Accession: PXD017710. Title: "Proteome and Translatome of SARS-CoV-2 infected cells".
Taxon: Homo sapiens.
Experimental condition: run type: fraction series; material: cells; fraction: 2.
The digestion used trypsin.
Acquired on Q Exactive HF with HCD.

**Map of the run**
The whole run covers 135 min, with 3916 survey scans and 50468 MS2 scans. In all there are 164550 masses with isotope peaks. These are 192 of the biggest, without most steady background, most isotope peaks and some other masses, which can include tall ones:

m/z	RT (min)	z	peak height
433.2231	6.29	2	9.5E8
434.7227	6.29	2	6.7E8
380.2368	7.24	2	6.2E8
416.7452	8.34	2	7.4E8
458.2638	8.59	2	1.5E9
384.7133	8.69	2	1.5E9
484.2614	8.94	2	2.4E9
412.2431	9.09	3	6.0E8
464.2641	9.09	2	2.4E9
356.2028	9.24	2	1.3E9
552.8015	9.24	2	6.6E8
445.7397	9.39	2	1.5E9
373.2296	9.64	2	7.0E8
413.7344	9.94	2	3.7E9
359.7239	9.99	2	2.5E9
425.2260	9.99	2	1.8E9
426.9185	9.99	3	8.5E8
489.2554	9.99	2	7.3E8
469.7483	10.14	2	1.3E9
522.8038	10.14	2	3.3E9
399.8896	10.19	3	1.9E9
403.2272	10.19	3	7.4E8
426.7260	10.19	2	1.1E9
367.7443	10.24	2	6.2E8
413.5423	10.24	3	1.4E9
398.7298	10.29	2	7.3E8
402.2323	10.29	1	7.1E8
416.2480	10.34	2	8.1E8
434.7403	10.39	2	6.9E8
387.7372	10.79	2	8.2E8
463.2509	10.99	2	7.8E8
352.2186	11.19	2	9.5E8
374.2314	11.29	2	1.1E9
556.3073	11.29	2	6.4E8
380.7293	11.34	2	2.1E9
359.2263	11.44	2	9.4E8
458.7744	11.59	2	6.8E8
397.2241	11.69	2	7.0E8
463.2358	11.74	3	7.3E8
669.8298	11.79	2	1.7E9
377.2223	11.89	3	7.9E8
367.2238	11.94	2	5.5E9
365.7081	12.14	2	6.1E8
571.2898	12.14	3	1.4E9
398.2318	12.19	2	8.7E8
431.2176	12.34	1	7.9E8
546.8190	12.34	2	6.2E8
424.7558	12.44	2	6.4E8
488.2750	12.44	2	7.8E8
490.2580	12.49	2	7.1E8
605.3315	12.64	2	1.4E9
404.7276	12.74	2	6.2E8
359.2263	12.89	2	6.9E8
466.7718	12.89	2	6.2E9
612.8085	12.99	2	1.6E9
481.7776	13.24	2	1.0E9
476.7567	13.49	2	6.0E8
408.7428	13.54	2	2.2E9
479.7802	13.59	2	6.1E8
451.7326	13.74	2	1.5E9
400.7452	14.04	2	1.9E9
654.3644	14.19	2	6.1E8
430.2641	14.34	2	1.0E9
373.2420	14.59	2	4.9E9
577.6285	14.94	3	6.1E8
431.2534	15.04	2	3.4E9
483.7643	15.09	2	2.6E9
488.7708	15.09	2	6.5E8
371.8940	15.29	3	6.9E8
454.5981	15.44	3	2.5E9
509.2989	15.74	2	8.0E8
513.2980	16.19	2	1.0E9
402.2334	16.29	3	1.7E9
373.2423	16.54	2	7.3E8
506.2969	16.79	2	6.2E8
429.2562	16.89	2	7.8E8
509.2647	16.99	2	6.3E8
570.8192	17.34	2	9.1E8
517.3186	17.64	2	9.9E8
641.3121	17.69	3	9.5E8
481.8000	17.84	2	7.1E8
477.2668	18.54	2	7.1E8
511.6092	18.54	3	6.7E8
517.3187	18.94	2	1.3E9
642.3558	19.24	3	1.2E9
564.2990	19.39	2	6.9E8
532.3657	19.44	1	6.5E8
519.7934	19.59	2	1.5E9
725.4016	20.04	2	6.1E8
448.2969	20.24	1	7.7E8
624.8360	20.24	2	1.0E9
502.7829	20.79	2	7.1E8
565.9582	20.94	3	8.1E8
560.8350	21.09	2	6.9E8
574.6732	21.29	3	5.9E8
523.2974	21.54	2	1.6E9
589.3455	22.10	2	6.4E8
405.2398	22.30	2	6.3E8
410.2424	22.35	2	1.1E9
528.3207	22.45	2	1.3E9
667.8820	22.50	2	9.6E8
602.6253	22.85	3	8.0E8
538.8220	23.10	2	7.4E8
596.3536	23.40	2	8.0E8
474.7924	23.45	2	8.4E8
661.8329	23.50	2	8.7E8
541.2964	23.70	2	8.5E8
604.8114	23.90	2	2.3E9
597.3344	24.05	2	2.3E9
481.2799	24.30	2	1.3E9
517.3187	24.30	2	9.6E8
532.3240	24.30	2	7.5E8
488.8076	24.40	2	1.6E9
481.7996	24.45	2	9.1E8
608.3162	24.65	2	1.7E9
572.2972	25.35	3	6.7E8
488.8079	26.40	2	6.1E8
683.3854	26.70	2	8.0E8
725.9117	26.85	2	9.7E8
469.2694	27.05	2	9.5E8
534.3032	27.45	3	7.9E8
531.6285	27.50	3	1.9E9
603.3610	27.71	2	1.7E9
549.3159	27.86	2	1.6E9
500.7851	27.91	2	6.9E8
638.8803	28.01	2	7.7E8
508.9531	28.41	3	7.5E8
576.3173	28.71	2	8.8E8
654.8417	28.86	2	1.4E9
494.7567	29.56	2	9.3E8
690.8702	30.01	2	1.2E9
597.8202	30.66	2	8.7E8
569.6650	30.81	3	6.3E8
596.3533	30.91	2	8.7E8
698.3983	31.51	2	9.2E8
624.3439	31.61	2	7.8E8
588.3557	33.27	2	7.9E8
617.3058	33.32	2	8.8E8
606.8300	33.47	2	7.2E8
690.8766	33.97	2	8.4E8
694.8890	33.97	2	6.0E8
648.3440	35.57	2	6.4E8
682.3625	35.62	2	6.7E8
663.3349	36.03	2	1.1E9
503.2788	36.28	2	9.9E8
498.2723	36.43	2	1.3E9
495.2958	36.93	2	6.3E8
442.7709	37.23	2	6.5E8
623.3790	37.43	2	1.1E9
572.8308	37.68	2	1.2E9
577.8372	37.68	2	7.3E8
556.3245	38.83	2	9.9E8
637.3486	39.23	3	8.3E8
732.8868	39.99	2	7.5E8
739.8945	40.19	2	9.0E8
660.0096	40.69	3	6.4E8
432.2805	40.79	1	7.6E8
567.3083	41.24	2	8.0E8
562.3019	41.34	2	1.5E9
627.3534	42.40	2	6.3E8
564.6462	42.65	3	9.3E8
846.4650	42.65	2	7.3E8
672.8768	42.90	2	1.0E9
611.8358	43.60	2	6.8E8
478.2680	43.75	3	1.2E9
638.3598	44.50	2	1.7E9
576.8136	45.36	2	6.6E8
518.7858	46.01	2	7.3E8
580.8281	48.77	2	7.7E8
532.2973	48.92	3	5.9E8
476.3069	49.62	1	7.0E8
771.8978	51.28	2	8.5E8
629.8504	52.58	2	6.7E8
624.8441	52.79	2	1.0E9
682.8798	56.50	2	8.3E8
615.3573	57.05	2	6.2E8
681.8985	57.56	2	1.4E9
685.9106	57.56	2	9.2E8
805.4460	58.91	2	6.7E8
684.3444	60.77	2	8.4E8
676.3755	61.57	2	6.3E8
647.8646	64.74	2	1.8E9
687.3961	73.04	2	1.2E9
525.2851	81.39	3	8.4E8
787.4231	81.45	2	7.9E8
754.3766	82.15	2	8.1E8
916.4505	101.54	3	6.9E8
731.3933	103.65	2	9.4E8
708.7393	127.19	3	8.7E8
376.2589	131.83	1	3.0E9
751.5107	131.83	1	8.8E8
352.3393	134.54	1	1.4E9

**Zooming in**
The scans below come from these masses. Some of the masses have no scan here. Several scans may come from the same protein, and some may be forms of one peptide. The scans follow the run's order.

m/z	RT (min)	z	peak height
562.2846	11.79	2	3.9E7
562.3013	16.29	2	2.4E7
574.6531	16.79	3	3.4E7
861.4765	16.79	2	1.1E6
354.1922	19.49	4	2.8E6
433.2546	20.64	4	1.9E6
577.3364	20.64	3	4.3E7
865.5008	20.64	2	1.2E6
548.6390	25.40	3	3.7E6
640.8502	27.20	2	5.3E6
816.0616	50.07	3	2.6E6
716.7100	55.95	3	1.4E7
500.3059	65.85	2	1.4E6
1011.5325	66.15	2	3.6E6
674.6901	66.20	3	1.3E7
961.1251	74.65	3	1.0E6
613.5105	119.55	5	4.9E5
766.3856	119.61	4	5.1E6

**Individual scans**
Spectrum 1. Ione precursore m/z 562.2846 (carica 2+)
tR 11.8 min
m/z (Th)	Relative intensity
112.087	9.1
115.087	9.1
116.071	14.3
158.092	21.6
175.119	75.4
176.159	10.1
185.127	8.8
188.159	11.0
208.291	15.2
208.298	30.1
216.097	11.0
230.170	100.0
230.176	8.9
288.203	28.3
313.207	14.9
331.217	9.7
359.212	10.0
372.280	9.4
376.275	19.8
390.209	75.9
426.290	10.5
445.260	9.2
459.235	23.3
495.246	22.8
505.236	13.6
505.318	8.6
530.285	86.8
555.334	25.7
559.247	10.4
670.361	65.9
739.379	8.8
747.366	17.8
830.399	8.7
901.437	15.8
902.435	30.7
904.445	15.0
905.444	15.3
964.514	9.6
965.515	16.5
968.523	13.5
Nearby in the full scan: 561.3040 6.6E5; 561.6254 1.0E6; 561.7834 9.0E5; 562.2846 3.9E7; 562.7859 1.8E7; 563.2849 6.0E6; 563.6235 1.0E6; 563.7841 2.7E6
What each peak is:
m/z 230.170: intact tag
m/z 530.285: parent-CH4SO++
m/z 390.209: y3
m/z 175.119: y1
m/z 670.361: b4-CH4SO
m/z 555.334: b3-CH4SO
m/z 158.092: y1-NH3
m/z 747.366: y6
m/z 505.236: y4
m/z 426.290: b2-CH4SO
m/z 112.087: Imm-R-NH3
Rank 1: (tmt)-M(ox)LEDSQR
Reliability: very high, 98%
Protein: Pyridoxal-dependent decarboxylase domain-containing protein 1 (PDXDC1, Q6P996) (or a close relative)

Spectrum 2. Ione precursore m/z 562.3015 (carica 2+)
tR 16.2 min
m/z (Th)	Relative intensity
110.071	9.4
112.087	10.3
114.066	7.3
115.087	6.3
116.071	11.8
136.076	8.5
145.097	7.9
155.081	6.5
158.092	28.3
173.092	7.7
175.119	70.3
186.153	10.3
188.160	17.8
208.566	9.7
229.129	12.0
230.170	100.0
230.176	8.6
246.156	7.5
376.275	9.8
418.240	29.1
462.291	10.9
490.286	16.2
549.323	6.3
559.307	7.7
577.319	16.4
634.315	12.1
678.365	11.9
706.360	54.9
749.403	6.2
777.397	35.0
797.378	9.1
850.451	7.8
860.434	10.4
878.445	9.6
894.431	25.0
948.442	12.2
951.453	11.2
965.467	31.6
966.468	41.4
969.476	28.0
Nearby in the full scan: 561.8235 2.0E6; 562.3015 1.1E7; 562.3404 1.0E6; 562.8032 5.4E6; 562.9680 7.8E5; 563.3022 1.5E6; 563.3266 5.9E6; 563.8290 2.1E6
What each peak is:
m/z 230.170: intact tag
m/z 175.119: y1
m/z 706.360: b4
m/z 777.397: b5
m/z 418.240: y4
m/z 158.092: y1-NH3
m/z 577.319: b3
m/z 490.286: b2
m/z 634.315: y6
m/z 229.129: y2-NH3
m/z 678.365: a4
m/z 462.291: a2
m/z 860.434: b6-H2O
m/z 112.087: Imm-R-NH3
m/z 878.445: b6
m/z 797.378: y7
m/z 136.076: Imm-Y
m/z 145.097: int. AT-CO
m/z 850.451: a6
m/z 173.092: int. AT
m/z 559.307: b3-H2O
m/z 246.156: y2
m/z 155.081: int. AT-H2O
m/z 549.323: a3
m/z 749.403: a5
Rank 1: (tmt)-PYSEATAR
Reliability: very high, 99%
Protein: Mitochondrial inner membrane m-AAA protease component AFG3L2 (AFG3L2, Q9Y4W6)

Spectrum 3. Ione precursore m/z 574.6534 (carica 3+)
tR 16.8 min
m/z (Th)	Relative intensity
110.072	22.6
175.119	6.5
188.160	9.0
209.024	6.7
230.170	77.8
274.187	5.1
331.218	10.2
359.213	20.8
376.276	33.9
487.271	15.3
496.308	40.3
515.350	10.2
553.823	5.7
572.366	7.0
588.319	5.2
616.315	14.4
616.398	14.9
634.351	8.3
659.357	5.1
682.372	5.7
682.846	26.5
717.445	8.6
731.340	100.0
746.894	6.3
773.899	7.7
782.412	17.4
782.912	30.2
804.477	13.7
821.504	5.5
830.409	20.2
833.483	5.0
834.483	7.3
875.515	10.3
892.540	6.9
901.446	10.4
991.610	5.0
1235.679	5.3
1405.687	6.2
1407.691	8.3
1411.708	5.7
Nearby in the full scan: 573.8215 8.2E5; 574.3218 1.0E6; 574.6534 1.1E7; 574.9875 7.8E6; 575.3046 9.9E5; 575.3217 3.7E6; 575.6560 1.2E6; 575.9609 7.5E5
What each peak is:
m/z 731.340: b4
m/z 230.170: intact tag
m/z 496.308: y7++
m/z 376.276: y1
m/z 359.213: b1
m/z 830.409: b5
m/z 487.271: b2
m/z 616.398: y3-NH3
m/z 616.315: b3
m/z 804.477: y5-NH3
m/z 901.446: b6
m/z 875.515: y6-NH3
m/z 331.218: a1
m/z 515.350: y2-NH3
m/z 717.445: y4-NH3
m/z 892.540: y6
m/z 682.372: y10++
m/z 553.823: y8++
m/z 821.504: y5
m/z 1235.679: y9
m/z 588.319: a3
m/z 991.610: y7
Rank 1: (tmt)-EQEDVASTTRK(tmt)
Reliability: very high, 99%
Protein: E3 UFM1-protein ligase 1 (UFL1, O94874)

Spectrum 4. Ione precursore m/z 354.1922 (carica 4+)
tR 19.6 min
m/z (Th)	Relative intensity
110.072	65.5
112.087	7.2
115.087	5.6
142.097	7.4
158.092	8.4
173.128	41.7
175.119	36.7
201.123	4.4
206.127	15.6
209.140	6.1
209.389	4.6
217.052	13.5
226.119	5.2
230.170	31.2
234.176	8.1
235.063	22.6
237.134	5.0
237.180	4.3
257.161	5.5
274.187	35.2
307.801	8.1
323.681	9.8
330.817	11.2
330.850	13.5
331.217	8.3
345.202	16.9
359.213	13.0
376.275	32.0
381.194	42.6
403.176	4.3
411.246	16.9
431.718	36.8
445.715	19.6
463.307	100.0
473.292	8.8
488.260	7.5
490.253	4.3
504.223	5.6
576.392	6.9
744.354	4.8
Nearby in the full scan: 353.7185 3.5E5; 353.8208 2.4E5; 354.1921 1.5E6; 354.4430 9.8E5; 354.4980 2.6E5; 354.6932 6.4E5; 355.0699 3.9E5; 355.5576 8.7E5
What each peak is:
m/z 110.072: Imm-H
m/z 381.194: b4++
m/z 175.119: y1
m/z 274.187: y2
m/z 230.170: intact tag
m/z 445.715: b5++
m/z 411.246: y3
m/z 206.127: y3++
m/z 359.213: b1
m/z 323.681: b3++
m/z 158.092: y1-NH3
m/z 331.217: a1
m/z 112.087: Imm-R-NH3
m/z 209.140: int. HV-CO
m/z 257.161: y2-NH3
m/z 237.134: int. HV
m/z 744.354: b4-NH3
m/z 490.253: b2
m/z 403.176: int. MRD
Rank 1: (tmt)-EMRDELHVR
Reliability: very high, 99%
Protein: E3 UFM1-protein ligase 1 (UFL1, O94874)

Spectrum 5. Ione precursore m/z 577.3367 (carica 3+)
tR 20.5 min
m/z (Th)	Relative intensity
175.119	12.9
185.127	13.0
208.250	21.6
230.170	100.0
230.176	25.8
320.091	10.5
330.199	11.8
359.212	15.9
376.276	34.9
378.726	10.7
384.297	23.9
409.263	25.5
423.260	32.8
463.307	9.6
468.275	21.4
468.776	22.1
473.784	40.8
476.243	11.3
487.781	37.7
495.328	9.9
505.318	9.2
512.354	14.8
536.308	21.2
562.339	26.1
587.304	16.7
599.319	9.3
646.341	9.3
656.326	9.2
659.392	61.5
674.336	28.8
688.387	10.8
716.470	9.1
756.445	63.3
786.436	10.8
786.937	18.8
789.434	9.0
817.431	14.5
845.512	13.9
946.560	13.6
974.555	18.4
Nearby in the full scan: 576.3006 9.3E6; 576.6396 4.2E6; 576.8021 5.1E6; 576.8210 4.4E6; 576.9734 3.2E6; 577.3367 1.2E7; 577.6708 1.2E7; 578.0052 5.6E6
What each peak is:
m/z 230.170: intact tag
m/z 756.445: y5
m/z 659.392: y4
m/z 487.781: b4++
m/z 376.276: y1
m/z 423.260: b3++
m/z 562.339: y3
m/z 536.308: b5++
m/z 974.555: b4
m/z 359.212: b1
m/z 845.512: b3
m/z 946.560: a4
m/z 330.199: y4++
m/z 378.726: y5++
m/z 505.318: y2
m/z 716.470: b2
Rank 1: (tmt)-EK(tmt)EEPPGEK(tmt)
Reliability: very high, 99%
Protein: Mitochondrial inner membrane m-AAA protease component AFG3L2 (AFG3L2, Q9Y4W6)

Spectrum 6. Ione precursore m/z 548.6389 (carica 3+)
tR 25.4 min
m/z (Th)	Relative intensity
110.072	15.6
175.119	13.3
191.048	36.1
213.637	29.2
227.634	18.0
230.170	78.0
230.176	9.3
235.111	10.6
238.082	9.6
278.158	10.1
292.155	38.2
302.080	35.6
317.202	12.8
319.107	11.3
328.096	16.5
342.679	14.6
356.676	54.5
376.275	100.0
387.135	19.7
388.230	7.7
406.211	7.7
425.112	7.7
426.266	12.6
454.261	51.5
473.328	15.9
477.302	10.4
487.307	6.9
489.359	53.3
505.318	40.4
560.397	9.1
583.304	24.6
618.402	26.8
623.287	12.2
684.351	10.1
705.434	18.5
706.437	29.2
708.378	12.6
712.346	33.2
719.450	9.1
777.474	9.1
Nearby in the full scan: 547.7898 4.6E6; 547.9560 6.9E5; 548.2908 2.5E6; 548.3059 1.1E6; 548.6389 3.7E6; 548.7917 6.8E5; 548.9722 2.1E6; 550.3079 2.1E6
What each peak is:
m/z 376.275: y1
m/z 230.170: intact tag
m/z 356.676: b4++
m/z 489.359: y2
m/z 454.261: b2
m/z 292.155: b3++
m/z 712.346: b4
m/z 618.402: y3
m/z 583.304: b3
m/z 227.634: b2++
m/z 110.072: Imm-H
m/z 317.202: b1
m/z 426.266: a2
m/z 684.351: a4
m/z 719.450: y4
m/z 406.211: b5++
Rank 1: (tmt)-SHEEVNTELK(tmt)
Reliability: very high, 99%
Protein: Integrator complex subunit 6 (INTS6, Q9UL03)

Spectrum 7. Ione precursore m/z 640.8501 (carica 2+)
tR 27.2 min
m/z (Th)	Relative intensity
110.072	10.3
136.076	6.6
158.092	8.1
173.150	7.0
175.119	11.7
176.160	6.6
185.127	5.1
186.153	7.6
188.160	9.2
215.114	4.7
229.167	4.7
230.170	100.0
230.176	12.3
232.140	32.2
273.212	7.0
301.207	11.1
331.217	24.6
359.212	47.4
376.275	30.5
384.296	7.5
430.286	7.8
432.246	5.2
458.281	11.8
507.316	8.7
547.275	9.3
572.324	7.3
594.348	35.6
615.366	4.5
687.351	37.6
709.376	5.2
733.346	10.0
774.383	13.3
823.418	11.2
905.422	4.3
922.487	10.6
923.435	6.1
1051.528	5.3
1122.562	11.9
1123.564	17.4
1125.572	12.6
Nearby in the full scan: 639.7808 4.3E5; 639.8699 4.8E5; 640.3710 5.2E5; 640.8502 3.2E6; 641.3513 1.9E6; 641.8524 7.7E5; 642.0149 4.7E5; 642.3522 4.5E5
What each peak is:
m/z 230.170: intact tag
m/z 359.212: b1
m/z 687.351: b4
m/z 594.348: y3
m/z 376.275: y1
m/z 331.217: a1
m/z 774.383: b5
m/z 458.281: b2
m/z 823.418: y5
m/z 922.487: y6
m/z 507.316: y2
m/z 430.286: a2
m/z 572.324: b3
m/z 709.376: y4
m/z 905.422: b6
Rank 1: (tmt)-EVNDSMK(tmt)
Reliability: very high, 99%
Protein: Exportin-7 (XPO7, Q9UIA9)

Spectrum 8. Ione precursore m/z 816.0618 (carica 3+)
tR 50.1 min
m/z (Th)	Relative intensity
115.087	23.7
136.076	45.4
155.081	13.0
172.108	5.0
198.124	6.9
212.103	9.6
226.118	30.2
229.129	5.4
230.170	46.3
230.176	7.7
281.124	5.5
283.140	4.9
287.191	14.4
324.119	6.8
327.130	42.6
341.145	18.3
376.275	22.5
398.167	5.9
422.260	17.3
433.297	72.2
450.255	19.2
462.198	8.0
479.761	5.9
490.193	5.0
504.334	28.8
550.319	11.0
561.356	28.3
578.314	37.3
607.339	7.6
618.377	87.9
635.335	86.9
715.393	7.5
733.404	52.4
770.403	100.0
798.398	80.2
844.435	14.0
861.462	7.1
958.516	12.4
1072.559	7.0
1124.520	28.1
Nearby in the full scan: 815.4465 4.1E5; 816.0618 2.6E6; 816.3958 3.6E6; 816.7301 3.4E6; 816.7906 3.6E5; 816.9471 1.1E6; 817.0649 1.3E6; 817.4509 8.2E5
What each peak is:
m/z 770.403: a5
m/z 618.377: y5
m/z 635.335: b4
m/z 798.398: b5
m/z 433.297: y2
m/z 733.404: y6
m/z 230.170: intact tag
m/z 136.076: Imm-Y
m/z 327.130: int. PGGD
m/z 578.314: b3
m/z 226.118: int. PQ
m/z 504.334: y3
m/z 561.356: y4
m/z 1124.520: b9
m/z 376.275: y1
m/z 450.255: b2
m/z 341.145: int. PQD
m/z 422.260: a2
m/z 287.191: b1
m/z 844.435: y7-NH3
m/z 155.081: int. PG
m/z 958.516: y8
m/z 550.319: a3
m/z 212.103: int. PGG
m/z 607.339: a4
m/z 715.393: y6-H2O
m/z 861.462: y7
m/z 1072.559: y10
m/z 198.124: int. PQ-CO
m/z 398.167: int. GPQD
m/z 479.761: y8++
m/z 490.193: int. PGGDY
m/z 283.140: int. GPQ
Rank 1: (tmt)-GYQGYPGGDYSGGPQDGGAGK(tmt)
Reliability: very high, 99%
Protein: AT-rich interactive domain-containing protein 1A (ARID1A, O14497)

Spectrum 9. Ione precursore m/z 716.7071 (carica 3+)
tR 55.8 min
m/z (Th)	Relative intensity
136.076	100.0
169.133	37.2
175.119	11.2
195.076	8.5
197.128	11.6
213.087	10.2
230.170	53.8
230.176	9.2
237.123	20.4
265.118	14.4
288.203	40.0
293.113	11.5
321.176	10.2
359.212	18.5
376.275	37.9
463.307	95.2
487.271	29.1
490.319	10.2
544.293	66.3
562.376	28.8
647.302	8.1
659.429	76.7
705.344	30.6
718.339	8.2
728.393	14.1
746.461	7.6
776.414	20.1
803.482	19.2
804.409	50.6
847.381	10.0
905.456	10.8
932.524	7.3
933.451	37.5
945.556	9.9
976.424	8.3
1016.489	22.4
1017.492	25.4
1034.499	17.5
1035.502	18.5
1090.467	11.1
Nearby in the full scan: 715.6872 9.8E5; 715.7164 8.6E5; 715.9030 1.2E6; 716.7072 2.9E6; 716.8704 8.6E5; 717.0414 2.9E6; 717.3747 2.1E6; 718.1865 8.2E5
What each peak is:
m/z 230.170: intact tag
m/z 376.275: y1
m/z 487.271: b2
m/z 359.212: b1
m/z 1090.467: b7
m/z 490.319: y2
m/z 847.381: b5
m/z 945.556: y7
m/z 976.424: b6
m/z 718.339: b4
m/z 647.302: b3
Rank 1: (tmt)-EQC(cam)AEENIPASSLNK(tmt)
Reliability: high, 90%
Protein: Integrator complex subunit 6 (INTS6, Q9UL03)

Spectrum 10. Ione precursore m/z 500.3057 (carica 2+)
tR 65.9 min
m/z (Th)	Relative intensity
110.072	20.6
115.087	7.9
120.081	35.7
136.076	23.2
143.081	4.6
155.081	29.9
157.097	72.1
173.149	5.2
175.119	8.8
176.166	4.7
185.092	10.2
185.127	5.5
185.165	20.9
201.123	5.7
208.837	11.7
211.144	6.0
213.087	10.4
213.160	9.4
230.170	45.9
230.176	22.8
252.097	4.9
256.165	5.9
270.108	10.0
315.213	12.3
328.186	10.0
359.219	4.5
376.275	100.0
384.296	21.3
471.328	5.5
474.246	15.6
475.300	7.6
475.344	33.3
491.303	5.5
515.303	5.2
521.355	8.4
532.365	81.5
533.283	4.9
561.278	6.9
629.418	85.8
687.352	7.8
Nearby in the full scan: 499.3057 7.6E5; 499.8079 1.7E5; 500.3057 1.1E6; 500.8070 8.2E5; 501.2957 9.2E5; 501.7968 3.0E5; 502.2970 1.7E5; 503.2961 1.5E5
What each peak is: no assignments
Rank 1: unassigned

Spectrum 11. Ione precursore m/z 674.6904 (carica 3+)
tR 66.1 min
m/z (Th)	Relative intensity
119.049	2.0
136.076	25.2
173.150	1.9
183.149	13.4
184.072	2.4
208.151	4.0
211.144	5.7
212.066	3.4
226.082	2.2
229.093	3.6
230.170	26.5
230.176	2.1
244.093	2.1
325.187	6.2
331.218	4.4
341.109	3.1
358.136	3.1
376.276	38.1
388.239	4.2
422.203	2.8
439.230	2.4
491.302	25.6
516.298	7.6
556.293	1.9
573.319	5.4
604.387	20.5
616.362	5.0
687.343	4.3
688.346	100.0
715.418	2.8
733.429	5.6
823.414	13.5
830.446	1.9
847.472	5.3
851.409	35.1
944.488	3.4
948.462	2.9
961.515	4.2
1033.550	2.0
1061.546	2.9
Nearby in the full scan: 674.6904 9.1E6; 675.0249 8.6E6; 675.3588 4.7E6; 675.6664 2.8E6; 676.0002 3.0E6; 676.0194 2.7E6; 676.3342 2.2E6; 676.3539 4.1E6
What each peak is:
m/z 688.346: b5
m/z 376.276: y1
m/z 851.409: b6
m/z 230.170: intact tag
m/z 491.302: y2
m/z 136.076: Imm-Y
m/z 604.387: y3
m/z 823.414: a6
m/z 183.149: int. PL-CO
m/z 516.298: b3
m/z 325.187: int. PLN
m/z 211.144: int. PL
m/z 733.429: y4
m/z 573.319: b4
m/z 847.472: y5
m/z 331.218: b1
m/z 961.515: y6
m/z 388.239: b2
m/z 229.093: int. NN
m/z 944.488: y6-NH3
m/z 358.136: int. NNE
m/z 948.462: b7
m/z 1061.546: b8
m/z 715.418: y4-H2O
m/z 439.230: int. PLNN
m/z 226.082: int. NE-H2O
m/z 244.093: int. NE
m/z 1033.550: a8
m/z 556.293: b4-NH3
m/z 830.446: y5-NH3
Rank 1: (tmt)-TGQGDYPLNNELDK(tmt)
Reliability: very high, 99%
Protein: E3 UFM1-protein ligase 1 (UFL1, O94874)

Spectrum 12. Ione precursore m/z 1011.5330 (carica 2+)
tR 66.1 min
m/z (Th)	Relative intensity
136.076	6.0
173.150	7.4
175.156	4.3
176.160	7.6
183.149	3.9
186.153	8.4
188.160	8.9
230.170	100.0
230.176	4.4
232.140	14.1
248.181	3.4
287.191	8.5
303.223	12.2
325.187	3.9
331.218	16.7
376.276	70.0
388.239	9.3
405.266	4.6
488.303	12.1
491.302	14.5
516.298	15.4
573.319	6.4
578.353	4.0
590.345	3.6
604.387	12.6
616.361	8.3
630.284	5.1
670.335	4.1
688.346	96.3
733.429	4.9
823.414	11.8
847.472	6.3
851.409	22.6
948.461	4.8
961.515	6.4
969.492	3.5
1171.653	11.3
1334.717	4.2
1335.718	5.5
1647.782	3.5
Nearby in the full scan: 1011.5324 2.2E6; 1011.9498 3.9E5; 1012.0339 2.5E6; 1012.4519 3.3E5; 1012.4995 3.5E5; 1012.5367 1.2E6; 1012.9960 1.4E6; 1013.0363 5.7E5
Same neutral mass as scan 11, at another charge and at about the same time. Recurring here: scan 11's b6, b7, y1, y2, y3, y4, y5 and y6.
What each peak is:
m/z 230.170: intact tag
m/z 688.346: b5
m/z 376.276: y1
m/z 851.409: b6
m/z 331.218: b1
m/z 516.298: b3
m/z 491.302: y2
m/z 604.387: y3
m/z 303.223: a1
m/z 488.303: a3
m/z 823.414: a6
m/z 1171.653: y8
m/z 388.239: b2
m/z 573.319: b4
m/z 961.515: y6
m/z 847.472: y5
m/z 136.076: Imm-Y
m/z 1335.718: y9 13C
m/z 733.429: y4
m/z 948.461: b7
m/z 1334.717: y9
m/z 670.335: b5-H2O
m/z 325.187: int. PLN
Rank 1: (tmt)-TGQGDYPLNNELDK(tmt)
Reliability: very high, 99%
Protein: E3 UFM1-protein ligase 1 (UFL1, O94874)

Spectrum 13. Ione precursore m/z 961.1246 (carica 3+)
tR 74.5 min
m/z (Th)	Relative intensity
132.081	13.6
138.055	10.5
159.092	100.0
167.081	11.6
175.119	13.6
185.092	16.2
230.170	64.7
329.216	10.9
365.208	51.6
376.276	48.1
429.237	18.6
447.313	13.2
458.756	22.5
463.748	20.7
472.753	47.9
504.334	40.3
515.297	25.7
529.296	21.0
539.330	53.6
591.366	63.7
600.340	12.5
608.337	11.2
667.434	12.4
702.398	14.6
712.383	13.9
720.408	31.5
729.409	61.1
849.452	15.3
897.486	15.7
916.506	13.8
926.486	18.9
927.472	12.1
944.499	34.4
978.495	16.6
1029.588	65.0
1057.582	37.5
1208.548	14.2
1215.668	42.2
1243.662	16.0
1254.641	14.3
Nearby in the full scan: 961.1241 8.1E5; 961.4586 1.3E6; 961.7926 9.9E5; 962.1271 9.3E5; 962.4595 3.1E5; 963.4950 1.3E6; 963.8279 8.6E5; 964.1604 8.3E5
What each peak is:
m/z 159.092: Imm-W
m/z 1029.588: a7
m/z 230.170: intact tag
m/z 591.366: y4
m/z 729.409: b4
m/z 365.208: b4++
m/z 376.276: y1
m/z 472.753: b6++
m/z 1215.668: a8
m/z 504.334: y3
m/z 1057.582: b7
m/z 944.499: b6
m/z 720.408: y5
m/z 529.296: b7++
m/z 463.748: b6-H2O++
m/z 926.486: b6-H2O
m/z 429.237: b5++
m/z 978.495: y7
m/z 185.092: int. PS
m/z 1243.662: b8
m/z 849.452: y6
m/z 702.398: y5-H2O
m/z 1208.548: y9
m/z 712.383: b4-NH3
m/z 916.506: a6
m/z 447.313: y2
m/z 927.472: b6-NH3
m/z 167.081: int. PS-H2O
Rank 1: (tmt)-RVEDQSIWPSMDDDEEESGAK(tmt)
Reliability: very high, 99%
Protein: Transmembrane protein 115 (TMEM115, Q12893)

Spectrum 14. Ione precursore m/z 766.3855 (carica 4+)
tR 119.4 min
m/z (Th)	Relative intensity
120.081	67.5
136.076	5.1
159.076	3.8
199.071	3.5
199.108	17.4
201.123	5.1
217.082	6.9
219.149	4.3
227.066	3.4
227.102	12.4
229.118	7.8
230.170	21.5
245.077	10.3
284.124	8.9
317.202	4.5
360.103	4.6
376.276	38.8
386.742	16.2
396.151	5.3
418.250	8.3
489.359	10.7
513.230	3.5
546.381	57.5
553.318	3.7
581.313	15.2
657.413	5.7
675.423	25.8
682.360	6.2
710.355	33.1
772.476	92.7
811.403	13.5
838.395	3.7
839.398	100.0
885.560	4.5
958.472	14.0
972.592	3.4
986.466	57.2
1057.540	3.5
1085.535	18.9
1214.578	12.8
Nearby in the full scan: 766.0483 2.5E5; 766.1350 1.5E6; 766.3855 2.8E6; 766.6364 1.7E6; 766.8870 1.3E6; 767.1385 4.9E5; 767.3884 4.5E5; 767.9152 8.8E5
What each peak is:
m/z 839.398: b5
m/z 772.476: y5
m/z 120.081: Imm-F
m/z 546.381: y3
m/z 986.466: b6
m/z 376.276: y1
m/z 710.355: b4
m/z 675.423: y4
m/z 230.170: intact tag
m/z 1085.535: b7
m/z 199.108: int. PE-CO
m/z 386.742: y5++
m/z 581.313: b3
m/z 958.472: a6
m/z 811.403: a5
m/z 1214.578: b8
m/z 227.102: int. PE
m/z 489.359: y2
m/z 245.077: int. DE
m/z 284.124: int. PEG
m/z 418.250: b2
m/z 229.118: int. VE
m/z 217.082: int. DT
m/z 682.360: a4
m/z 657.413: y4-H2O
m/z 136.076: Imm-Y
m/z 201.123: int. SL
m/z 360.103: int. DED
m/z 317.202: b1
m/z 885.560: y6
m/z 159.076: int. GT
m/z 553.318: a3
m/z 199.071: int. DT-H2O
m/z 1057.540: a7
m/z 227.066: int. DE-H2O
m/z 972.592: y7
Rank 1: (tmt)-STYEEFVEGTGSLDEDTSLPEGLK(tmt) selected as M+1
Reliability: very high, 99%
Protein: Mitochondrial inner membrane m-AAA protease component AFG3L2 (AFG3L2, Q9Y4W6)

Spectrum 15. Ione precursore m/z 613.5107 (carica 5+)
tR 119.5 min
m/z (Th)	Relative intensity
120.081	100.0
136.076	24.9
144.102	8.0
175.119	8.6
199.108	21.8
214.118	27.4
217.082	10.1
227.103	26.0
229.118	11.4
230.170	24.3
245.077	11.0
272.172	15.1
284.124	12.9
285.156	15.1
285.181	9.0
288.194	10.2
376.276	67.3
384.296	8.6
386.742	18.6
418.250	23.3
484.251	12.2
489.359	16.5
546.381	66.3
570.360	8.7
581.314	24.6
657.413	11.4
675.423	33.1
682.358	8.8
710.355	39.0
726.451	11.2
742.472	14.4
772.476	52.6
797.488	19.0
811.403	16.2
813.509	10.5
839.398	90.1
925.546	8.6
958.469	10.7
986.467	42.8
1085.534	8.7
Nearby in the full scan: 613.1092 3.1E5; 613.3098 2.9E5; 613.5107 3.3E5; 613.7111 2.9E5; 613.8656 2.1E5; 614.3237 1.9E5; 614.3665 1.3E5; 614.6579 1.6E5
What each peak is:
m/z 120.081: Imm-F
m/z 839.398: b5
m/z 376.276: y1
m/z 546.381: y3
m/z 772.476: y5
m/z 986.467: b6
m/z 710.355: b4
m/z 675.423: y4
m/z 227.103: int. PE
m/z 136.076: Imm-Y
m/z 581.314: b3
m/z 230.170: intact tag
m/z 418.250: b2
m/z 199.108: int. PE-CO
m/z 386.742: y5++
m/z 489.359: y2
m/z 811.403: a5
m/z 284.124: int. PEG
m/z 657.413: y4-H2O
m/z 229.118: int. VE
m/z 245.077: int. DE
m/z 958.469: a6
m/z 217.082: int. DT
m/z 682.358: a4
m/z 1085.534: b7
Rank 1: (tmt)-STYEEFVEGTGSLDEDTSLPEGLK(tmt) selected as M+2
Reliability: high, 90%
Protein: Mitochondrial inner membrane m-AAA protease component AFG3L2 (AFG3L2, Q9Y4W6)

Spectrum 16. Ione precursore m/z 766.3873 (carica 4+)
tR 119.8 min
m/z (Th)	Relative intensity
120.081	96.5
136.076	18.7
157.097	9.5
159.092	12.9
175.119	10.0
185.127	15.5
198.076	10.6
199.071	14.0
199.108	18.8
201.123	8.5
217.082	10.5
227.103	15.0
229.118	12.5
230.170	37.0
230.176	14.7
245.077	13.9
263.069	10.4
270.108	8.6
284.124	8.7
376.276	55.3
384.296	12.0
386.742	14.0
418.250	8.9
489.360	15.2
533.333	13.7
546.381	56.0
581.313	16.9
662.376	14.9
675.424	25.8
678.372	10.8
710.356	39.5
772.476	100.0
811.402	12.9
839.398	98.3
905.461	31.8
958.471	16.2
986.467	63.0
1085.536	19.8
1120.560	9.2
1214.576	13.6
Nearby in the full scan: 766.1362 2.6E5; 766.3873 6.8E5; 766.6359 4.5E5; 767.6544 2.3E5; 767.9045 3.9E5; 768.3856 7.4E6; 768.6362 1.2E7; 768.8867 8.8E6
What each peak is:
m/z 772.476: y5
m/z 839.398: b5
m/z 120.081: Imm-F
m/z 986.467: b6
m/z 546.381: y3
m/z 376.276: y1
m/z 710.356: b4
m/z 230.170: intact tag
m/z 675.424: y4
m/z 1085.536: b7
m/z 199.108: int. PE-CO
m/z 136.076: Imm-Y
m/z 581.313: b3
m/z 958.471: a6
m/z 489.360: y2
m/z 227.103: int. PE
m/z 199.071: int. DT-H2O
m/z 386.742: y5++
m/z 245.077: int. DE
m/z 1214.576: b8
m/z 811.402: a5
m/z 229.118: int. VE
m/z 217.082: int. DT
m/z 418.250: b2
m/z 284.124: int. PEG
m/z 201.123: int. SL
Rank 1: (tmt)-STYEEFVEGTGSLDEDTSLPEGLK(tmt) selected as M+1
Reliability: very high, 99%
Protein: Mitochondrial inner membrane m-AAA protease component AFG3L2 (AFG3L2, Q9Y4W6)

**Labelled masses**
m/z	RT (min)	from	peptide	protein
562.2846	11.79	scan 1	(tmt)-M(ox)LEDSQR	PDXDC1 (or a close relative)
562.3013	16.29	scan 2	(tmt)-PYSEATAR	AFG3L2
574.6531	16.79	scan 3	(tmt)-EQEDVASTTRK(tmt)	UFL1
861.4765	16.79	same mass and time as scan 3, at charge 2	(tmt)-EQEDVASTTRK(tmt)	UFL1
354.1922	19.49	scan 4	(tmt)-EMRDELHVR	UFL1
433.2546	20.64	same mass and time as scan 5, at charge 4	(tmt)-EK(tmt)EEPPGEK(tmt)	AFG3L2
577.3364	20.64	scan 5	(tmt)-EK(tmt)EEPPGEK(tmt)	AFG3L2
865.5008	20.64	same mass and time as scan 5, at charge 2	(tmt)-EK(tmt)EEPPGEK(tmt)	AFG3L2
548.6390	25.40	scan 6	(tmt)-SHEEVNTELK(tmt)	INTS6
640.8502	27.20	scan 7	(tmt)-EVNDSMK(tmt)	XPO7
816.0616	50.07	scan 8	(tmt)-GYQGYPGGDYSGGPQDGGAGK(tmt)	ARID1A
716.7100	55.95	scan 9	(tmt)-EQC(cam)AEENIPASSLNK(tmt)	INTS6
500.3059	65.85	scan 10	unknown	-
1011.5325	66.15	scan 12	(tmt)-TGQGDYPLNNELDK(tmt)	UFL1
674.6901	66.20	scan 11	(tmt)-TGQGDYPLNNELDK(tmt)	UFL1
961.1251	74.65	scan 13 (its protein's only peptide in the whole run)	(tmt)-RVEDQSIWPSMDDDEEESGAK(tmt)	TMEM115 (rests on one peptide)
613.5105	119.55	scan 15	(tmt)-STYEEFVEGTGSLDEDTSLPEGLK(tmt) selected as M+2	AFG3L2
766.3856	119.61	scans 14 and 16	(tmt)-STYEEFVEGTGSLDEDTSLPEGLK(tmt) selected as M+1	AFG3L2

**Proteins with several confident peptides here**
- Scans 2, 5, 14, 15 and 16: 3 peptides of Mitochondrial inner membrane m-AAA protease component AFG3L2 (AFG3L2, Q9Y4W6). These scans cover residues 688-695, 754-777 and 786-794 of its 797 residues.
- Scans 3, 4, 11 and 12: 3 peptides of E3 UFM1-protein ligase 1 (UFL1, O94874). These scans cover residues 65-73 and 746-770 of its 794 residues.
- Scans 6 and 9: 2 peptides of Integrator complex subunit 6 (INTS6, Q9UL03). These scans cover residues 781-795 and 804-813 of its 887 residues.